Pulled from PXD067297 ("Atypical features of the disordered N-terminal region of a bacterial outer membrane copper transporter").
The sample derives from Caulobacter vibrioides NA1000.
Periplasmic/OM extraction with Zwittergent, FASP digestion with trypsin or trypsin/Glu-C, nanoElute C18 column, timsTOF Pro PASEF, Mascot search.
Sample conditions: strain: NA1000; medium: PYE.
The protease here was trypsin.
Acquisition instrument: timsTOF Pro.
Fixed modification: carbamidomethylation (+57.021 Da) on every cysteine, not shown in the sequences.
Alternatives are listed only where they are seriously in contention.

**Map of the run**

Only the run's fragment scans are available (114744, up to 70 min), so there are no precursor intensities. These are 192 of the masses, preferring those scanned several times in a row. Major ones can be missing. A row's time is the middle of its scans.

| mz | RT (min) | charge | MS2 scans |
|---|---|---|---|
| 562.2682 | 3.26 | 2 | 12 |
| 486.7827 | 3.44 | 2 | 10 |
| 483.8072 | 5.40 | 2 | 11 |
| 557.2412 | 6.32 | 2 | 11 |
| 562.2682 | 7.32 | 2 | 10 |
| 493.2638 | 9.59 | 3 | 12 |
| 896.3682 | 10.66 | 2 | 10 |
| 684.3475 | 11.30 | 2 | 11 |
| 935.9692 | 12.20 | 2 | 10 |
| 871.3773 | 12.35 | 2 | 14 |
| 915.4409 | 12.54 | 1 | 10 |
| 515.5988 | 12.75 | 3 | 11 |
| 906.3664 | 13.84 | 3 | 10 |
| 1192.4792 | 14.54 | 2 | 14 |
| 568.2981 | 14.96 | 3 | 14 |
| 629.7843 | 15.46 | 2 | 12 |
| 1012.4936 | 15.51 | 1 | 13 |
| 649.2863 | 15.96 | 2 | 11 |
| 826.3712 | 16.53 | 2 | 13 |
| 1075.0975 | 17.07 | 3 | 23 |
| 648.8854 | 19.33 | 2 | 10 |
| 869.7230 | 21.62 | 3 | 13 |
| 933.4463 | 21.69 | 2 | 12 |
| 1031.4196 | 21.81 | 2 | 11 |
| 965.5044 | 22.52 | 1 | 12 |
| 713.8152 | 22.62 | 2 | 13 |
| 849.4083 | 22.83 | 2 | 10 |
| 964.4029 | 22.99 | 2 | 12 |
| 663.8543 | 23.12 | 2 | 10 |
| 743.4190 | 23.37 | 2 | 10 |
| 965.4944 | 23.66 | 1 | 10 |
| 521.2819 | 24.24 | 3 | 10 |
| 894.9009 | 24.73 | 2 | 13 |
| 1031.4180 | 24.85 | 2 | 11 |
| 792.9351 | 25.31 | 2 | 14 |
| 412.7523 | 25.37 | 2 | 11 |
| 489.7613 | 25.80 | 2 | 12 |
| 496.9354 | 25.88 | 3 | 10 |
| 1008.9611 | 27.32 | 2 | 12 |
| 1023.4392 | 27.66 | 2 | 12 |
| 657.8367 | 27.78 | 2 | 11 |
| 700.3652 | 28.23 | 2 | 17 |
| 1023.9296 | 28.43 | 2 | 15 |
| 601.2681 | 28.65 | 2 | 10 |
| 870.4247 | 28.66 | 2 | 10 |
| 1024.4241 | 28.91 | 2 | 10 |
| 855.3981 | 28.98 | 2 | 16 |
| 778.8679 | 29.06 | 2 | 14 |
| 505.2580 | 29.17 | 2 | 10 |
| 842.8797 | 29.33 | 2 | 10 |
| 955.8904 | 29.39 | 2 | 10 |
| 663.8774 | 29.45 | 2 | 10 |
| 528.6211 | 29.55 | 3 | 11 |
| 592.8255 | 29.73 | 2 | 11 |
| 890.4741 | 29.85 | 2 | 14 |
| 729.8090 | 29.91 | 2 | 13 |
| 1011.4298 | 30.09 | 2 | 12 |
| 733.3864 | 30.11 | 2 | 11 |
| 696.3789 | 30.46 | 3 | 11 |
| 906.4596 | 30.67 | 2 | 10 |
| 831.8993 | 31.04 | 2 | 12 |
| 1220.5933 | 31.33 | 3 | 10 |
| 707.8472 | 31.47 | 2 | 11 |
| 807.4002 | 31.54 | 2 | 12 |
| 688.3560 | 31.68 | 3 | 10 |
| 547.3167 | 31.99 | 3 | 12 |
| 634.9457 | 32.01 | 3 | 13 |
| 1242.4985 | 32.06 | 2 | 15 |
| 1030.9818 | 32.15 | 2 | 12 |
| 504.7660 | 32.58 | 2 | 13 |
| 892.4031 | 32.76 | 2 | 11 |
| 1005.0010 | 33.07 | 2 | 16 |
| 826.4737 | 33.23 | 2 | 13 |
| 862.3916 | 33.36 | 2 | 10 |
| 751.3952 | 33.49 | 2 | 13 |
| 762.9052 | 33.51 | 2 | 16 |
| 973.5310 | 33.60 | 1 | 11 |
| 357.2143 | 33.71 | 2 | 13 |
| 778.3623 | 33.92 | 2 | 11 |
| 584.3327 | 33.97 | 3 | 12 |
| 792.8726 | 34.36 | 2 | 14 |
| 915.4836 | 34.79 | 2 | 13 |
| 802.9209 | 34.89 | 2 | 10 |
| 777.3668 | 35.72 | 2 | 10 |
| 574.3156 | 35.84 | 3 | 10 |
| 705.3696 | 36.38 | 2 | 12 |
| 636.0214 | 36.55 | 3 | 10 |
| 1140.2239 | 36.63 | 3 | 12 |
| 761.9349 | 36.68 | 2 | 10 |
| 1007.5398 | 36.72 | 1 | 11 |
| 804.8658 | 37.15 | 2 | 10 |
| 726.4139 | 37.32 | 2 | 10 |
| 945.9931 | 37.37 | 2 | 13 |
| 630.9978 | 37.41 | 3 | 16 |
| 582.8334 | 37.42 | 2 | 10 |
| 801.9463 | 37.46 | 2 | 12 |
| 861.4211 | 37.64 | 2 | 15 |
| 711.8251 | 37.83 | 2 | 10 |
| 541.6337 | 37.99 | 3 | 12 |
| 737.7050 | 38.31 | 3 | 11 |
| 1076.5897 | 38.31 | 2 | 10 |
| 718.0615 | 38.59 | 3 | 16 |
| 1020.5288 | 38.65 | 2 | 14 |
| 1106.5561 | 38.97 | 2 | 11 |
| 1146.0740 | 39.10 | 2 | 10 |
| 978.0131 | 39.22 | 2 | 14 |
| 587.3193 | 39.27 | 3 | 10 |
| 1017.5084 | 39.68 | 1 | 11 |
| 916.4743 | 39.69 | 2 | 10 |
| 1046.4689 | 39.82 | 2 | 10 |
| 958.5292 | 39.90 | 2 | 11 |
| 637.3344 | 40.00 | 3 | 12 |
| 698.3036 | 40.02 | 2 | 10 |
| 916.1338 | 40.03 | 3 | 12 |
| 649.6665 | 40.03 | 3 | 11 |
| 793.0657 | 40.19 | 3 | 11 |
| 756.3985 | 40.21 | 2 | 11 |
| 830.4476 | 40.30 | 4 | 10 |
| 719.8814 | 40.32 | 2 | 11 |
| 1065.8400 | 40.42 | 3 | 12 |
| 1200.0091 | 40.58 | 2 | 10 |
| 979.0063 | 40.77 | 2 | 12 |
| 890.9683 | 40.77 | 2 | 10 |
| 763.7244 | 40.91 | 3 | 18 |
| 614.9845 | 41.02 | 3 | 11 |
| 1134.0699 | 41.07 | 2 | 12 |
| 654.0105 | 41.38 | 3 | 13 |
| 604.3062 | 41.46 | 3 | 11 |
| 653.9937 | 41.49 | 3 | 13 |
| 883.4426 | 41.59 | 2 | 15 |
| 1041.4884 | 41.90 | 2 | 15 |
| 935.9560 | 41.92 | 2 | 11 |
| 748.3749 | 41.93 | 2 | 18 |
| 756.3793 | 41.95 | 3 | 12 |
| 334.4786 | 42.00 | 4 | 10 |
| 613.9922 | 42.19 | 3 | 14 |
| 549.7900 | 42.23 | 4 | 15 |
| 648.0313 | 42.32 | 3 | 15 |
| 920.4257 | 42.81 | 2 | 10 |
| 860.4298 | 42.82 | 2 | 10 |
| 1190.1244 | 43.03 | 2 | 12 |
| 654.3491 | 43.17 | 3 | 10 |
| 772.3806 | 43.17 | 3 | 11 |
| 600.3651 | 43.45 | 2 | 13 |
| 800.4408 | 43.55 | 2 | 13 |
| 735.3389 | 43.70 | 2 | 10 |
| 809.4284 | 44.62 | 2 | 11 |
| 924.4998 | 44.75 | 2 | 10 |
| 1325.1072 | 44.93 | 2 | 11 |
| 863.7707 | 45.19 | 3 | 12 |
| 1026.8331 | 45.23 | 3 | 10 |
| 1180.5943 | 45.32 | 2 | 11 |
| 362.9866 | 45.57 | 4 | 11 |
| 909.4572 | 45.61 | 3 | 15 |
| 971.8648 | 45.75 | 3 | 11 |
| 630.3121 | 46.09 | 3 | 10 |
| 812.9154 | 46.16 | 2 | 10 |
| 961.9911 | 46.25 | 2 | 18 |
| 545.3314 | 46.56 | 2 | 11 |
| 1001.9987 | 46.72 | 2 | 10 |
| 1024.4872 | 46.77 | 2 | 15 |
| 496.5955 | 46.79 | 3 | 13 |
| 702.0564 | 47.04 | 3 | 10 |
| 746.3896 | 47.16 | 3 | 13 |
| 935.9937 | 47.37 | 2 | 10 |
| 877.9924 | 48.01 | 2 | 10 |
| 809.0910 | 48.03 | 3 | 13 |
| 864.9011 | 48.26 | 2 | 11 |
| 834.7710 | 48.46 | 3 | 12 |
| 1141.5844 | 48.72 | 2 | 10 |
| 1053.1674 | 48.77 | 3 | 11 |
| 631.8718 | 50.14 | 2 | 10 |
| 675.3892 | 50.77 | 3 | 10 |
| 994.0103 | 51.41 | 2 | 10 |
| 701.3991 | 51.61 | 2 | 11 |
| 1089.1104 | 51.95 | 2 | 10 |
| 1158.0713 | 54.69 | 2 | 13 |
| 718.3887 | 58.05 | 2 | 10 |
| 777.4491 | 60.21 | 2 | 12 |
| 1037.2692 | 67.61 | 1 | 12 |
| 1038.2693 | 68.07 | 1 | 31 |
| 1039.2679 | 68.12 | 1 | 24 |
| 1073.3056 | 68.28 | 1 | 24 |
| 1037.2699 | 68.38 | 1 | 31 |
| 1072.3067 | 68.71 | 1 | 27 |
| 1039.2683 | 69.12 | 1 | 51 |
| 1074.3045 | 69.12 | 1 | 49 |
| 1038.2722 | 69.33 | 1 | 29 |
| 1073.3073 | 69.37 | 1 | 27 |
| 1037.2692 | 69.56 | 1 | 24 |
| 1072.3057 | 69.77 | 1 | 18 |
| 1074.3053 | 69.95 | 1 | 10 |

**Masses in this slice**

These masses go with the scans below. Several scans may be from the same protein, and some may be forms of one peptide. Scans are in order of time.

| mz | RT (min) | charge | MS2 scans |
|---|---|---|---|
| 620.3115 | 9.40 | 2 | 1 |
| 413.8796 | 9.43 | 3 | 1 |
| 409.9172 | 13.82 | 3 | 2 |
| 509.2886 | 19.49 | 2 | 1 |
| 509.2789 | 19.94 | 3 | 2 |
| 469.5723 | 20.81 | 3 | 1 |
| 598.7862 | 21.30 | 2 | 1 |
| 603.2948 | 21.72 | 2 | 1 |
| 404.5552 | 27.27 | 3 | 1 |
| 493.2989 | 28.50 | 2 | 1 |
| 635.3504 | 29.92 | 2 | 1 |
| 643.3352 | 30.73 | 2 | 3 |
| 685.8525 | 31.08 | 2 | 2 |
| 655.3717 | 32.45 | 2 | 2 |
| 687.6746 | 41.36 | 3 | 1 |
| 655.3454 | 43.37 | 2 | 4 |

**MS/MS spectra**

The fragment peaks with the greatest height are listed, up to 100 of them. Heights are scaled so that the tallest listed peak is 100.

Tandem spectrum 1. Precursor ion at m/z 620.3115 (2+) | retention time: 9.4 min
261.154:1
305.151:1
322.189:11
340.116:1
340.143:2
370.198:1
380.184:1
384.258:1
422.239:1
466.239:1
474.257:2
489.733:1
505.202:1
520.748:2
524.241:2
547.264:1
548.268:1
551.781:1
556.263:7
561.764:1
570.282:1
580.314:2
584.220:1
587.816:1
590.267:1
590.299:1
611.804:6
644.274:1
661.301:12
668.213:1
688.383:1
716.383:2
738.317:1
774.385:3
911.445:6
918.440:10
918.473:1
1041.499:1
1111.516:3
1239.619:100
Potential peptides:
1) KAEHLHSDFR, 0.99
Protein: site-specific DNA-methyltransferase (adenine-specific) (CCNA_00869, A0A0H3C6H9)
Ions assigned:
| m/z | ion |
|---|---|
| 322.189 | y2 |
| 524.241 | y4 |
| 661.301 | y5 |
| 774.385 | y6 |
| 911.445 | y7 |
| 520.748 | y8^2 |
| 1111.516 | y9 |
| 556.263 | y9^2 |
| 466.239 | b4 |
| 716.383 | b6 |
| 918.440 | b8 |
| 644.274 | y5-NH3 |
| 547.264 | y9-H2O^2 |
| 688.383 | a6 |
| 611.804 | precursor-NH3^2 |
| 1239.619 | precursor |

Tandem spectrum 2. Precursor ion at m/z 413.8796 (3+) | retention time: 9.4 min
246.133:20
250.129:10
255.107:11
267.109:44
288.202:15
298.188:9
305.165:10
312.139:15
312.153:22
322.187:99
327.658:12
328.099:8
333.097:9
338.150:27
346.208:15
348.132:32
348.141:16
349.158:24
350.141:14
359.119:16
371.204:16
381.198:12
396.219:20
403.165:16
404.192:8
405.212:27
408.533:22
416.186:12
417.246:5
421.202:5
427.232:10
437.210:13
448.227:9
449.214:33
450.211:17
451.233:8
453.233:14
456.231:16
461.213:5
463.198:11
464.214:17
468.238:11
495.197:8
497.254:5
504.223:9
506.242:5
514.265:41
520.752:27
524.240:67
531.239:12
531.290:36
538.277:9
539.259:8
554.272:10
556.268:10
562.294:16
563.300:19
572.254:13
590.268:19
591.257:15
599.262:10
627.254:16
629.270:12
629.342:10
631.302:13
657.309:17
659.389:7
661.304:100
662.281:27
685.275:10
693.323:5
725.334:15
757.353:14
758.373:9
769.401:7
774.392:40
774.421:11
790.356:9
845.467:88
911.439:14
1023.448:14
The same neutral mass as scan 1, at another charge and at about the same time. The peaks in common include that scan's y2, y4, y5, y6, y7, y8^2 and y9^2.
Potential peptides:
1) KAEHLHSDFR, 0.99
Protein: site-specific DNA-methyltransferase (adenine-specific) (CCNA_00869, A0A0H3C6H9)
Ions assigned:
| m/z | ion |
|---|---|
| 322.187 | y2 |
| 437.210 | y3 |
| 524.240 | y4 |
| 661.304 | y5 |
| 774.392 | y6 |
| 911.439 | y7 |
| 456.231 | y7^2 |
| 520.752 | y8^2 |
| 556.268 | y9^2 |
| 305.165 | y2-NH3 |
| 506.242 | y4-H2O |
| 757.353 | y6-NH3 |
| 1023.448 | y8-NH3 |
| 312.153 | b3-NH3 |
| 448.227 | b4-H2O |
| 449.214 | b4-NH3 |
| 562.294 | b5-NH3 |
| 451.233 | internal AEHL |

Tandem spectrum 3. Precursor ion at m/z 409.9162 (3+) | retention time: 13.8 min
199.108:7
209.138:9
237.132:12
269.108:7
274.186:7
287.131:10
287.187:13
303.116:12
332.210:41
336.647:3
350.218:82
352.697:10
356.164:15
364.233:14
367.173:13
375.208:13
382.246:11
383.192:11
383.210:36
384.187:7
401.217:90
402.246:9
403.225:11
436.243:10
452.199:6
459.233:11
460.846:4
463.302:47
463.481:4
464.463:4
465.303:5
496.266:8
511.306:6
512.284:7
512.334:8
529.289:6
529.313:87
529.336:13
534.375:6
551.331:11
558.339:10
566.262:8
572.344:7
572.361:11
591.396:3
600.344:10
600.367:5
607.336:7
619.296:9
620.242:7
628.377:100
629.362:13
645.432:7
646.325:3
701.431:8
Potential peptides:
1) HVLLHVKPER, 0.99
Protein: site-specific DNA-methyltransferase (adenine-specific) (CCNA_00869, A0A0H3C6H9)
Ions assigned:
| m/z | ion |
|---|---|
| 401.217 | y3 |
| 529.313 | y4 |
| 628.377 | y5 |
| 237.132 | b2 |
| 350.218 | b3 |
| 463.302 | b4 |
| 600.367 | b5 |
| 287.131 | y2-NH3 |
| 383.210 | y3-H2O |
| 384.187 | y3-NH3 |
| 511.306 | y4-H2O |
| 512.284 | y4-NH3 |
| 332.210 | b3-H2O |
| 209.138 | a2 |
| 364.233 | internal LLH |

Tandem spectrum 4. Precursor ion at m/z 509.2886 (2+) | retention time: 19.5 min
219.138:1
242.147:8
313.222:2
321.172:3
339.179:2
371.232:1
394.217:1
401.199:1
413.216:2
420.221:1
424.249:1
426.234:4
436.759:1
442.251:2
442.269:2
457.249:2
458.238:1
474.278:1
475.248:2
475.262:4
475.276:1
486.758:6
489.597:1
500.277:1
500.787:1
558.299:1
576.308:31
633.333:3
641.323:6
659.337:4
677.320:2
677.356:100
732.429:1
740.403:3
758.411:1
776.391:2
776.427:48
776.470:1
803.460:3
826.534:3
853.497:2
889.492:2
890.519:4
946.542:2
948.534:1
Potential peptides:
1) AGLVTTNSVR, 0.99
Protein: site-specific DNA-methyltransferase (adenine-specific) (CCNA_00869, A0A0H3C6H9)
Ions assigned:
| m/z | ion |
|---|---|
| 475.262 | y4 |
| 576.308 | y5 |
| 677.356 | y6 |
| 339.179 | y6^2 |
| 776.427 | y7 |
| 946.542 | y9 |
| 242.147 | b3 |
| 442.269 | b5 |
| 457.249 | y4-H2O |
| 458.238 | y4-NH3 |
| 558.299 | y5-H2O |
| 659.337 | y6-H2O |
| 758.411 | y7-H2O |
| 424.249 | b5-H2O |
| 500.277 | precursor-H2O^2 |
| 371.232 | internal GLVT |

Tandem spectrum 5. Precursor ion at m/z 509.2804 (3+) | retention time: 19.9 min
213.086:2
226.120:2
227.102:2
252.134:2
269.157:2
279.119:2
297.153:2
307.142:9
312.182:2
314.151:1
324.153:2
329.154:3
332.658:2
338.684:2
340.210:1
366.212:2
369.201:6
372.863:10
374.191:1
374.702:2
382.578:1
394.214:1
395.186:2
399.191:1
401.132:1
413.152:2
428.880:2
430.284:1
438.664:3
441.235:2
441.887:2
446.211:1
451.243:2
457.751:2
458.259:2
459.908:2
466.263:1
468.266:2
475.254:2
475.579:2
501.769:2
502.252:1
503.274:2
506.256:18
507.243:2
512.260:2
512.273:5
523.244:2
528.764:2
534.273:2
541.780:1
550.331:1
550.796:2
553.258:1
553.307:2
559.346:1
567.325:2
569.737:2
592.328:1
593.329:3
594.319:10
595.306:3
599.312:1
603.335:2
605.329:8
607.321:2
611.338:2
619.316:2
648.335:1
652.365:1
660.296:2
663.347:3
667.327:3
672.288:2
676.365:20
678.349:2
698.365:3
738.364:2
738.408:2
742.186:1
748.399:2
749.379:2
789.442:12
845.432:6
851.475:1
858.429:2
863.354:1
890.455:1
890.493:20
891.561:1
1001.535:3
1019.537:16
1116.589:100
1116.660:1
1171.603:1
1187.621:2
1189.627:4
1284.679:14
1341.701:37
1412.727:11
Potential peptides:
1) IAGPAPETIAVHGHR, 0.99
Protein: Zinc-finger domain protein (CCNA_00189, A0A0H3C5C9)
Ions assigned:
| m/z | ion |
|---|---|
| 312.182 | y2 |
| 369.201 | y3 |
| 506.256 | y4 |
| 605.329 | y5 |
| 676.365 | y6 |
| 338.684 | y6^2 |
| 789.442 | y7 |
| 890.493 | y8 |
| 1019.537 | y9 |
| 1116.589 | y10 |
| 1187.621 | y11 |
| 594.319 | y11^2 |
| 1284.679 | y12 |
| 1341.701 | y13 |
| 1412.727 | y14 |
| 1001.535 | y9-H2O |
| 501.769 | y9-NH3^2 |
| 698.365 | y14-NH3^2 |
| 503.274 | precursor-H2O^3 |
| 226.120 | internal AGP |
| 227.102 | internal PE |
| 297.153 | internal AGPA |
| 441.235 | internal PETI |
| 512.273 | internal PETIA |
| 611.338 | internal PETIAV |

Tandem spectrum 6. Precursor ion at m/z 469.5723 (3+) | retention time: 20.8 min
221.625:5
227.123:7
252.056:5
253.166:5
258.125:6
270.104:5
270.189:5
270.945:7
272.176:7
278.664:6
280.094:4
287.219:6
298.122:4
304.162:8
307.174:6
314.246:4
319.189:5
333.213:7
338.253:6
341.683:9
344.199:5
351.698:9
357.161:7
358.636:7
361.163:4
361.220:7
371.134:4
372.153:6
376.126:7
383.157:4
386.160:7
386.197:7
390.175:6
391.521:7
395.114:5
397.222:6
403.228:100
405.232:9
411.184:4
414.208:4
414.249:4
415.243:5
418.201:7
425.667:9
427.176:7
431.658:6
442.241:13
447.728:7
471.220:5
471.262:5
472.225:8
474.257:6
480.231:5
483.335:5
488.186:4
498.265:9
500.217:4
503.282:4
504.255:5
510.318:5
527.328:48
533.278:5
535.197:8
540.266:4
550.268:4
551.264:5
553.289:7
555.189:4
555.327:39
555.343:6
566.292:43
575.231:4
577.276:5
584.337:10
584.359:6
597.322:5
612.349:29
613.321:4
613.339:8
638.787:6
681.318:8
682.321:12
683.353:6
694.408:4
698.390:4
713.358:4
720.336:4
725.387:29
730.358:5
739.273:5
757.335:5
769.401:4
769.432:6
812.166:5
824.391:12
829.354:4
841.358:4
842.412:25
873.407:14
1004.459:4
Potential peptides:
1) LRDGLGNDYVER, 0.99
Protein: site-specific DNA-methyltransferase (adenine-specific) (CCNA_00869, A0A0H3C6H9)
Ions assigned:
| m/z | ion |
|---|---|
| 304.162 | y2 |
| 403.228 | y3 |
| 566.292 | y4 |
| 681.318 | y5 |
| 270.189 | b2 |
| 442.241 | b4 |
| 221.625 | b4^2 |
| 555.327 | b5 |
| 612.349 | b6 |
| 386.197 | y3-NH3 |
| 638.787 | y11-NH3^2 |
| 253.166 | b2-NH3 |
| 824.391 | b8-NH3 |
| 414.249 | a4 |
| 527.328 | a5 |

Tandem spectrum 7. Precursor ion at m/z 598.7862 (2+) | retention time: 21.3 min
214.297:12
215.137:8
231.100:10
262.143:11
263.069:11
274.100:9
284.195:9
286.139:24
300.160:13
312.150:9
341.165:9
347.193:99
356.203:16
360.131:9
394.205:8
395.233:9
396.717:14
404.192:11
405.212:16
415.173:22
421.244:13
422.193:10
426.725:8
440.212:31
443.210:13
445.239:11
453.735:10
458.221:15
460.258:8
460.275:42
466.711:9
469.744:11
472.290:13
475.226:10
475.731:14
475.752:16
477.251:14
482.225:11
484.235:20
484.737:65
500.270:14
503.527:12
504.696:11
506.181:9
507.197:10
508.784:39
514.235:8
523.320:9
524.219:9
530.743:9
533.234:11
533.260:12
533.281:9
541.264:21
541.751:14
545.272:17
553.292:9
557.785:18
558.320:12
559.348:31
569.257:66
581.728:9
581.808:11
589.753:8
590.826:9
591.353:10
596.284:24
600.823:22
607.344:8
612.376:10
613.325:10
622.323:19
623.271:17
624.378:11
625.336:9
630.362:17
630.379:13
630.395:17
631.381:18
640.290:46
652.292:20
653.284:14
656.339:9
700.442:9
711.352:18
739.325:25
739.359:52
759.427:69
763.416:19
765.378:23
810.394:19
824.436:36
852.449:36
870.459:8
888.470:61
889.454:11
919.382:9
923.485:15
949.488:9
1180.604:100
Potential peptides: no peptide assigned

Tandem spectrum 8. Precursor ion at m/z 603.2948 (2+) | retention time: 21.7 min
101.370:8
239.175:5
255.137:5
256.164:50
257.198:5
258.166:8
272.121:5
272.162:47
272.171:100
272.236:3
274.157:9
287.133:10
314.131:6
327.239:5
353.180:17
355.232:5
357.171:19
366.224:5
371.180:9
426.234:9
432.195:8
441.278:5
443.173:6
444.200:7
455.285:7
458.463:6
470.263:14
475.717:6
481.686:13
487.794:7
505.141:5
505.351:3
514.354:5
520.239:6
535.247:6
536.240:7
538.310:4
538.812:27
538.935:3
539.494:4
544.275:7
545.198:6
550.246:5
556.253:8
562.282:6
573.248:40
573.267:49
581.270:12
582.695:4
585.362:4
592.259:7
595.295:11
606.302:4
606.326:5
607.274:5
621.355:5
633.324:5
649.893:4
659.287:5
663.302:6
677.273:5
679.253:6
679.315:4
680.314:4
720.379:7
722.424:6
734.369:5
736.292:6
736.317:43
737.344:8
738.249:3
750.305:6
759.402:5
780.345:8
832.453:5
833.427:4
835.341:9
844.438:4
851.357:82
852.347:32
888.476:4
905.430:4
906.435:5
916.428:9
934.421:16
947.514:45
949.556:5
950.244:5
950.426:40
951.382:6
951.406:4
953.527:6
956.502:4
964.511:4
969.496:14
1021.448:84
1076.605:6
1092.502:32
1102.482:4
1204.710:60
Potential peptides:
1) IAAVDYEGDPR, 0.99
Protein: site-specific DNA-methyltransferase (adenine-specific) (CCNA_00869, A0A0H3C6H9)
Ions assigned:
| m/z | ion |
|---|---|
| 272.171 | y2 |
| 573.267 | y5 |
| 287.133 | y5^2 |
| 736.317 | y6 |
| 851.357 | y7 |
| 950.426 | y8 |
| 475.717 | y8^2 |
| 1021.448 | y9 |
| 1092.502 | y10 |
| 256.164 | b3 |
| 355.232 | b4 |
| 470.263 | b5 |
| 633.324 | b6 |
| 934.421 | b9 |
| 327.239 | a4 |

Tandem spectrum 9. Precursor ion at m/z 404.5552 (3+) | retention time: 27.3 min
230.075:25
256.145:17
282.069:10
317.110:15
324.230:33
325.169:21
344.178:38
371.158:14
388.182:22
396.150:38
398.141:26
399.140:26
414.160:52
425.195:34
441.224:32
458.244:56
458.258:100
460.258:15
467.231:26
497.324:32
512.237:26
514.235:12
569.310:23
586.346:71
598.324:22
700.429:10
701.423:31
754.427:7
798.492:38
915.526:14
Potential peptides:
1) PNSDVLKPWR, 0.65
2) none of these, 0.35
Protein: site-specific DNA-methyltransferase (adenine-specific) (CCNA_00869, A0A0H3C6H9), if the peptide is right
Ions assigned:
| m/z | ion |
|---|---|
| 458.258 | y3 |
| 586.346 | y4 |
| 798.492 | y6 |
| 414.160 | b4 |
| 344.178 | y2-NH3 |
| 441.224 | y3-NH3 |
| 569.310 | y4-NH3 |
| 396.150 | b4-H2O |
| 317.110 | internal NSD |

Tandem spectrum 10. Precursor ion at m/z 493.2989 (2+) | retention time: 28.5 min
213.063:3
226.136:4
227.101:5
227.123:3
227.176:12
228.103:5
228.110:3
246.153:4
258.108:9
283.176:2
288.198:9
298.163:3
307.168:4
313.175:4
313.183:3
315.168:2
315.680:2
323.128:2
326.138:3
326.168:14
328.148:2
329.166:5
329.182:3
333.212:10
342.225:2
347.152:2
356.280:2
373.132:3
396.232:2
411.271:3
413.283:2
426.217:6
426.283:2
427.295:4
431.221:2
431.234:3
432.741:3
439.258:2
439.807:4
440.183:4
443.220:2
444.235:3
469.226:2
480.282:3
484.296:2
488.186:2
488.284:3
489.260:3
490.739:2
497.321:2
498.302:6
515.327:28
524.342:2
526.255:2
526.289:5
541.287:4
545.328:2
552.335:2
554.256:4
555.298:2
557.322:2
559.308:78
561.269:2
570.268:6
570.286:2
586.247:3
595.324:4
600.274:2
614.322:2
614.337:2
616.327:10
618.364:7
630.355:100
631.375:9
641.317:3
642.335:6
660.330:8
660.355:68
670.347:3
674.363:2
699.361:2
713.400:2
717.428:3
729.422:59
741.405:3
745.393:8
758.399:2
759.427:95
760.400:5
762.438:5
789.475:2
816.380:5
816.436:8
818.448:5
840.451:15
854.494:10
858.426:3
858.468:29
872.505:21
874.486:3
Potential peptides:
1) LLVTPEVSK, 0.99
Protein: site-specific DNA-methyltransferase (adenine-specific) (CCNA_00869, A0A0H3C6H9)
Ions assigned:
| m/z | ion |
|---|---|
| 333.212 | y3 |
| 559.308 | y5 |
| 660.355 | y6 |
| 759.427 | y7 |
| 872.505 | y8 |
| 227.176 | b2 |
| 427.295 | b4 |
| 524.342 | b5 |
| 541.287 | y5-H2O |
| 642.335 | y6-H2O |
| 741.405 | y7-H2O |
| 854.494 | y8-H2O |
| 484.296 | precursor-H2O^2 |
| 326.168 | internal PEV |
| 328.148 | internal TPE |
Likely interfering peptide: AVAAWLNNK, charge 2, m/z 493.77; its peaks: y4 488.284, y5 674.363, y6 745.393, y7 816.436

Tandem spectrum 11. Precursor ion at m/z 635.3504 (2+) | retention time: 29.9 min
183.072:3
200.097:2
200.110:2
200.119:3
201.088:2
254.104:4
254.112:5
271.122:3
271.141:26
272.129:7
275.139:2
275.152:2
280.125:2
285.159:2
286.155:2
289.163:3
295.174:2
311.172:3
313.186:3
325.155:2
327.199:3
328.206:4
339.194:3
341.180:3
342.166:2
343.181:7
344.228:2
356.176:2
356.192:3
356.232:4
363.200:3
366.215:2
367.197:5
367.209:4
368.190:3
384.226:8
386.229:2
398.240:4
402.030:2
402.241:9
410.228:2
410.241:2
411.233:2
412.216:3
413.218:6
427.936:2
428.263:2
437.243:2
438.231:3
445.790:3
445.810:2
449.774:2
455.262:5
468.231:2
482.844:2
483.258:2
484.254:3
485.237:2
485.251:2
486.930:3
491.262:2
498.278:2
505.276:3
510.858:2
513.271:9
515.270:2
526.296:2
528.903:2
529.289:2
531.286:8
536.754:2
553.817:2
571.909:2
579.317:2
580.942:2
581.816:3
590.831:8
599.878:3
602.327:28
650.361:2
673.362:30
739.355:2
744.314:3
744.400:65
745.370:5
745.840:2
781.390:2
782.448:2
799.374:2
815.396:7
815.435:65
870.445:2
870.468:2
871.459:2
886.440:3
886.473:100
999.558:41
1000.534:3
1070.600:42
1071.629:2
Potential peptides:
1) AQAIAAAAAELNR, 0.99
Protein: site-specific DNA-methyltransferase (adenine-specific) (CCNA_00869, A0A0H3C6H9)
Ions assigned:
| m/z | ion |
|---|---|
| 289.163 | y2 |
| 402.241 | y3 |
| 531.286 | y4 |
| 602.327 | y5 |
| 673.362 | y6 |
| 744.400 | y7 |
| 815.435 | y8 |
| 886.473 | y9 |
| 999.558 | y10 |
| 1070.600 | y11 |
| 271.141 | b3 |
| 384.226 | b4 |
| 455.262 | b5 |
| 526.296 | b6 |
| 513.271 | y4-H2O |
| 590.831 | y12-H2O^2 |
| 254.112 | b3-NH3 |
| 366.215 | b4-H2O |
| 367.197 | b4-NH3 |
| 437.243 | b5-H2O |
| 438.231 | b5-NH3 |
| 579.317 | b7-H2O |
| 650.361 | b8-H2O |
| 201.088 | internal AE |
| 313.186 | internal QAI |

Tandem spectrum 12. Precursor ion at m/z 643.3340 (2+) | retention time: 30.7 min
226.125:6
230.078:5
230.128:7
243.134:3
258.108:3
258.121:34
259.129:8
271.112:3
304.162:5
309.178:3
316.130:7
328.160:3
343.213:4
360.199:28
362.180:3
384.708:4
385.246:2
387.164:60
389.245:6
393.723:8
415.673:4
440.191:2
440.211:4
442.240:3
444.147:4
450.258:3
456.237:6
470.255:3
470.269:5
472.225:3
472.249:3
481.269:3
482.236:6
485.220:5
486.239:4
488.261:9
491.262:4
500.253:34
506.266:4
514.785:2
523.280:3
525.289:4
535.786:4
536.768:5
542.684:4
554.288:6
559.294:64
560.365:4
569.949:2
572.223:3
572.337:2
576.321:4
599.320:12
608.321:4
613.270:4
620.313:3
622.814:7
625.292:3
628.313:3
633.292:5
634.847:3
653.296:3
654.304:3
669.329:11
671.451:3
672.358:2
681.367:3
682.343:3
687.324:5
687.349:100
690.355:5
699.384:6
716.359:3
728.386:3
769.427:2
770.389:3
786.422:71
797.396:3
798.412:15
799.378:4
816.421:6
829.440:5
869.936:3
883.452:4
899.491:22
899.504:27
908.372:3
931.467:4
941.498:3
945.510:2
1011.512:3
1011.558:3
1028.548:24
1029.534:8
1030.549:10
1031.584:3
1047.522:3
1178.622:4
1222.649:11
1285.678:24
Potential peptides:
1) AWELVQAQQGR, 0.99
Protein: site-specific DNA-methyltransferase (adenine-specific) (CCNA_00869, A0A0H3C6H9)
Ions assigned:
| m/z | ion |
|---|---|
| 360.199 | y3 |
| 488.261 | y4 |
| 559.294 | y5 |
| 687.349 | y6 |
| 786.422 | y7 |
| 899.504 | y8 |
| 450.258 | y8^2 |
| 1028.548 | y9 |
| 514.785 | y9^2 |
| 258.121 | b2 |
| 387.164 | b3 |
| 500.253 | b4 |
| 599.320 | b5 |
| 798.412 | b7 |
| 1011.512 | y9-NH3 |
| 506.266 | y9-NH3^2 |
| 482.236 | b4-H2O |
| 230.128 | a2 |
| 243.134 | internal EL |
| 316.130 | internal WE |
| 328.160 | internal QAQ |

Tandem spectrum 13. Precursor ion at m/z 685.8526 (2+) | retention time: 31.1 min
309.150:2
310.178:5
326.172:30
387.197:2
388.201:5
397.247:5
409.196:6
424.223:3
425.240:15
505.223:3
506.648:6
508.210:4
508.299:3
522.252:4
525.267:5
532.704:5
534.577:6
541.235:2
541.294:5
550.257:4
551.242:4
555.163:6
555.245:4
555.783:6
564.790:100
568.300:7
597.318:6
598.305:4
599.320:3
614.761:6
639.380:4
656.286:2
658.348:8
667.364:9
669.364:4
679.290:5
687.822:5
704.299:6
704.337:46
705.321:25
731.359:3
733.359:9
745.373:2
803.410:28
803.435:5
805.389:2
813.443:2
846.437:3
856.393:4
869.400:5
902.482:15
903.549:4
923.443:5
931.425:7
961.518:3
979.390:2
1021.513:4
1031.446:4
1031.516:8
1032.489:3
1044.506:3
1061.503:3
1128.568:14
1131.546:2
Potential peptides:
1) IEPEVVPGYPDR, 0.99
Protein: site-specific DNA-methyltransferase (adenine-specific) (CCNA_00869, A0A0H3C6H9)
Ions assigned:
| m/z | ion |
|---|---|
| 387.197 | y3 |
| 550.257 | y4 |
| 704.337 | y6 |
| 803.410 | y7 |
| 902.482 | y8 |
| 1031.516 | y9 |
| 1128.568 | y10 |
| 564.790 | y10^2 |
| 568.300 | b5 |
| 667.364 | b6 |
| 555.783 | y10-H2O^2 |
| 803.435 | b8-H2O |
| 326.172 | internal PEV |
| 425.240 | internal PEVV |

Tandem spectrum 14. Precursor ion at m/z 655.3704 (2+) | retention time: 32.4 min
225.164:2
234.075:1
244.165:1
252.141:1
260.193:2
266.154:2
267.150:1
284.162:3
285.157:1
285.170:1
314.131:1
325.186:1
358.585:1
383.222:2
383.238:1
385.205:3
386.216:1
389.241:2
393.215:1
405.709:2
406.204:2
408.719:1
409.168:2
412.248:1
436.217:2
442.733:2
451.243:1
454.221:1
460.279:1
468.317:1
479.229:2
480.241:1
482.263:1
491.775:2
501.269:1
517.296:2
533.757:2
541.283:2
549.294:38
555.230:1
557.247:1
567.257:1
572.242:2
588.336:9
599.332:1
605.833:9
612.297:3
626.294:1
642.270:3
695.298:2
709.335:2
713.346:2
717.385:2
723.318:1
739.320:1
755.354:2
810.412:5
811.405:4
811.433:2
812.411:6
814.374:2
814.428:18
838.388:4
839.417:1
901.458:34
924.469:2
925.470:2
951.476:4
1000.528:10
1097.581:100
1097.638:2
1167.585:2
Potential peptides:
1) VLPVSPEAGAELK, 0.99
Protein: site-specific DNA-methyltransferase (adenine-specific) (CCNA_00869, A0A0H3C6H9)
Ions assigned:
| m/z | ion |
|---|---|
| 260.193 | y2 |
| 389.241 | y3 |
| 460.279 | y4 |
| 517.296 | y5 |
| 588.336 | y6 |
| 717.385 | y7 |
| 814.428 | y8 |
| 901.458 | y9 |
| 451.243 | y9^2 |
| 1000.528 | y10 |
| 1097.581 | y11 |
| 549.294 | y11^2 |
| 605.833 | y12^2 |
| 284.162 | internal PVS |
| 314.131 | internal SPE |

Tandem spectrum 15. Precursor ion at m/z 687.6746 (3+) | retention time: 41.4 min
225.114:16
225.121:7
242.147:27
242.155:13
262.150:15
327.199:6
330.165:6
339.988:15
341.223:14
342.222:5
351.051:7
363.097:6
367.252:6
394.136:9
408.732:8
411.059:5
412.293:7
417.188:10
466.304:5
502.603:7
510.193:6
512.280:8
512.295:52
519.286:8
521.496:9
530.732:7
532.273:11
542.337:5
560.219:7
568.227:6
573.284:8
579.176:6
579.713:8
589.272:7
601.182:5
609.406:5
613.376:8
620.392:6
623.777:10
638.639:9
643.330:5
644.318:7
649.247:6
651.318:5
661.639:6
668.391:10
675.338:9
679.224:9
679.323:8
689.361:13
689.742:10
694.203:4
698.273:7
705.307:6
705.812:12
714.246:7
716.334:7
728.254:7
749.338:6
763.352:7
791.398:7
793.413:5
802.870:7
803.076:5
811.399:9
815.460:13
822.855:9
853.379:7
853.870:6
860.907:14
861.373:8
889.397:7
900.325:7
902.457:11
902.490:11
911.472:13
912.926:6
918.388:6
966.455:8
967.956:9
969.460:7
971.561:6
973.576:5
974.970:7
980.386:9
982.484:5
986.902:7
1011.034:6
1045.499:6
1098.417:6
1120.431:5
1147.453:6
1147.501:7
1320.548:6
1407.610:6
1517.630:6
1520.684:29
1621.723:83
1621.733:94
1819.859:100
Potential peptides:
1) LQVVTLDDDCSFGVLHSR, 0.99
Protein: site-specific DNA-methyltransferase (adenine-specific) (CCNA_00869, A0A0H3C6H9)
Ions assigned:
| m/z | ion |
|---|---|
| 262.150 | y2 |
| 512.295 | y4 |
| 668.391 | y6 |
| 815.460 | y7 |
| 902.490 | y8 |
| 589.272 | y10^2 |
| 1407.610 | y12 |
| 1520.684 | y13 |
| 1621.723 | y14 |
| 860.907 | y15^2 |
| 1819.859 | y16 |
| 242.147 | b2 |
| 341.223 | b3 |
| 1045.499 | y9-NH3 |
| 802.870 | y14-NH3^2 |
| 225.121 | b2-NH3 |
| 982.484 | b9-NH3 |
| 330.165 | internal TLD |
| 363.097 | internal DCS |

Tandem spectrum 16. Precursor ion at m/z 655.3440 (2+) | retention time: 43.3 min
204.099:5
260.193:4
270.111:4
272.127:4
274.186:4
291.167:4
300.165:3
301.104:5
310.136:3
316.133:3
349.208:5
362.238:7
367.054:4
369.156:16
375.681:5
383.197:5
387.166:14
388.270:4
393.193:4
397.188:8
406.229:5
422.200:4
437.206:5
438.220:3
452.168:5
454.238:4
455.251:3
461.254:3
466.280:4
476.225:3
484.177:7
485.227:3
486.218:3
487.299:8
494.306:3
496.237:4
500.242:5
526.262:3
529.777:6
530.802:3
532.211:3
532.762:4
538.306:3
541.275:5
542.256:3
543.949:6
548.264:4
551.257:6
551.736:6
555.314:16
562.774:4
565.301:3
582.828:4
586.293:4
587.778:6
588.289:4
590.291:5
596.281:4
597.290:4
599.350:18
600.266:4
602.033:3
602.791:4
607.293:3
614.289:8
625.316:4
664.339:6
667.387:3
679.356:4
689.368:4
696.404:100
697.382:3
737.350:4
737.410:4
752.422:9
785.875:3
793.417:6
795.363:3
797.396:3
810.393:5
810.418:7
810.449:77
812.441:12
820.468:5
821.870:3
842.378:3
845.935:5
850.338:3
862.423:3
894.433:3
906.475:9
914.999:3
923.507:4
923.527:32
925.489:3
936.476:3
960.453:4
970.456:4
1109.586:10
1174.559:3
Potential peptides:
1) EAWLNPPDLVR, 0.99
Protein: site-specific DNA-methyltransferase (adenine-specific) (CCNA_00869, A0A0H3C6H9)
Ions assigned:
| m/z | ion |
|---|---|
| 274.186 | y2 |
| 599.350 | y5 |
| 696.404 | y6 |
| 810.449 | y7 |
| 923.527 | y8 |
| 555.314 | y9^2 |
| 387.166 | b3 |
| 500.242 | b4 |
| 614.289 | b5 |
| 793.417 | y7-NH3 |
| 369.156 | b3-H2O |
| 596.281 | b5-H2O |
| 586.293 | a5 |
| 310.136 | internal PPD |

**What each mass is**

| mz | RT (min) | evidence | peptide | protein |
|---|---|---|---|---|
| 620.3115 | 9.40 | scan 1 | KAEHLHSDFR | site-specific DNA-methyltransferase (adenine-specific) (A0A0H3C6H9) |
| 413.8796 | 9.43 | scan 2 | KAEHLHSDFR | site-specific DNA-methyltransferase (adenine-specific) (A0A0H3C6H9) |
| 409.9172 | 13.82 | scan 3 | HVLLHVKPER | site-specific DNA-methyltransferase (adenine-specific) (A0A0H3C6H9) |
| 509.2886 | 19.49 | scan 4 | AGLVTTNSVR | site-specific DNA-methyltransferase (adenine-specific) (A0A0H3C6H9) |
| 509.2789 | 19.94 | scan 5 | IAGPAPETIAVHGHR | Zinc-finger domain protein (A0A0H3C5C9) |
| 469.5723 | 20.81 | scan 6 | LRDGLGNDYVER | site-specific DNA-methyltransferase (adenine-specific) (A0A0H3C6H9) |
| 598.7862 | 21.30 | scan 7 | unknown | - |
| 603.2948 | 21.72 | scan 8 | IAAVDYEGDPR | site-specific DNA-methyltransferase (adenine-specific) (A0A0H3C6H9) |
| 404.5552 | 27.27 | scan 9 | PNSDVLKPWR (uncertain) | site-specific DNA-methyltransferase (adenine-specific) (A0A0H3C6H9), if the peptide is right |
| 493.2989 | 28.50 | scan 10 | LLVTPEVSK | site-specific DNA-methyltransferase (adenine-specific) (A0A0H3C6H9) |
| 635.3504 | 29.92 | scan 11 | AQAIAAAAAELNR | site-specific DNA-methyltransferase (adenine-specific) (A0A0H3C6H9) |
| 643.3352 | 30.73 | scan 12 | AWELVQAQQGR | site-specific DNA-methyltransferase (adenine-specific) (A0A0H3C6H9) |
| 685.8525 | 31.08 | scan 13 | IEPEVVPGYPDR | site-specific DNA-methyltransferase (adenine-specific) (A0A0H3C6H9) |
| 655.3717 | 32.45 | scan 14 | VLPVSPEAGAELK | site-specific DNA-methyltransferase (adenine-specific) (A0A0H3C6H9) |
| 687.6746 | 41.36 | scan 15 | LQVVTLDDDCSFGVLHSR | site-specific DNA-methyltransferase (adenine-specific) (A0A0H3C6H9) |
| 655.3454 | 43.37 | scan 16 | EAWLNPPDLVR | site-specific DNA-methyltransferase (adenine-specific) (A0A0H3C6H9) |

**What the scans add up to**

- Scans 1, 2, 3, 4, 6, 8, 10, 11, 12, 13, 14, 15 and 16: 12 peptides of site-specific DNA-methyltransferase (adenine-specific) (CCNA_00869, A0A0H3C6H9). These scans cover residues 533-544, 567-577, 579-588, 641-650, 744-753, 785-793, 810-827, 867-890 and 893-928 of its 985 residues. Scan 9 may belong here too.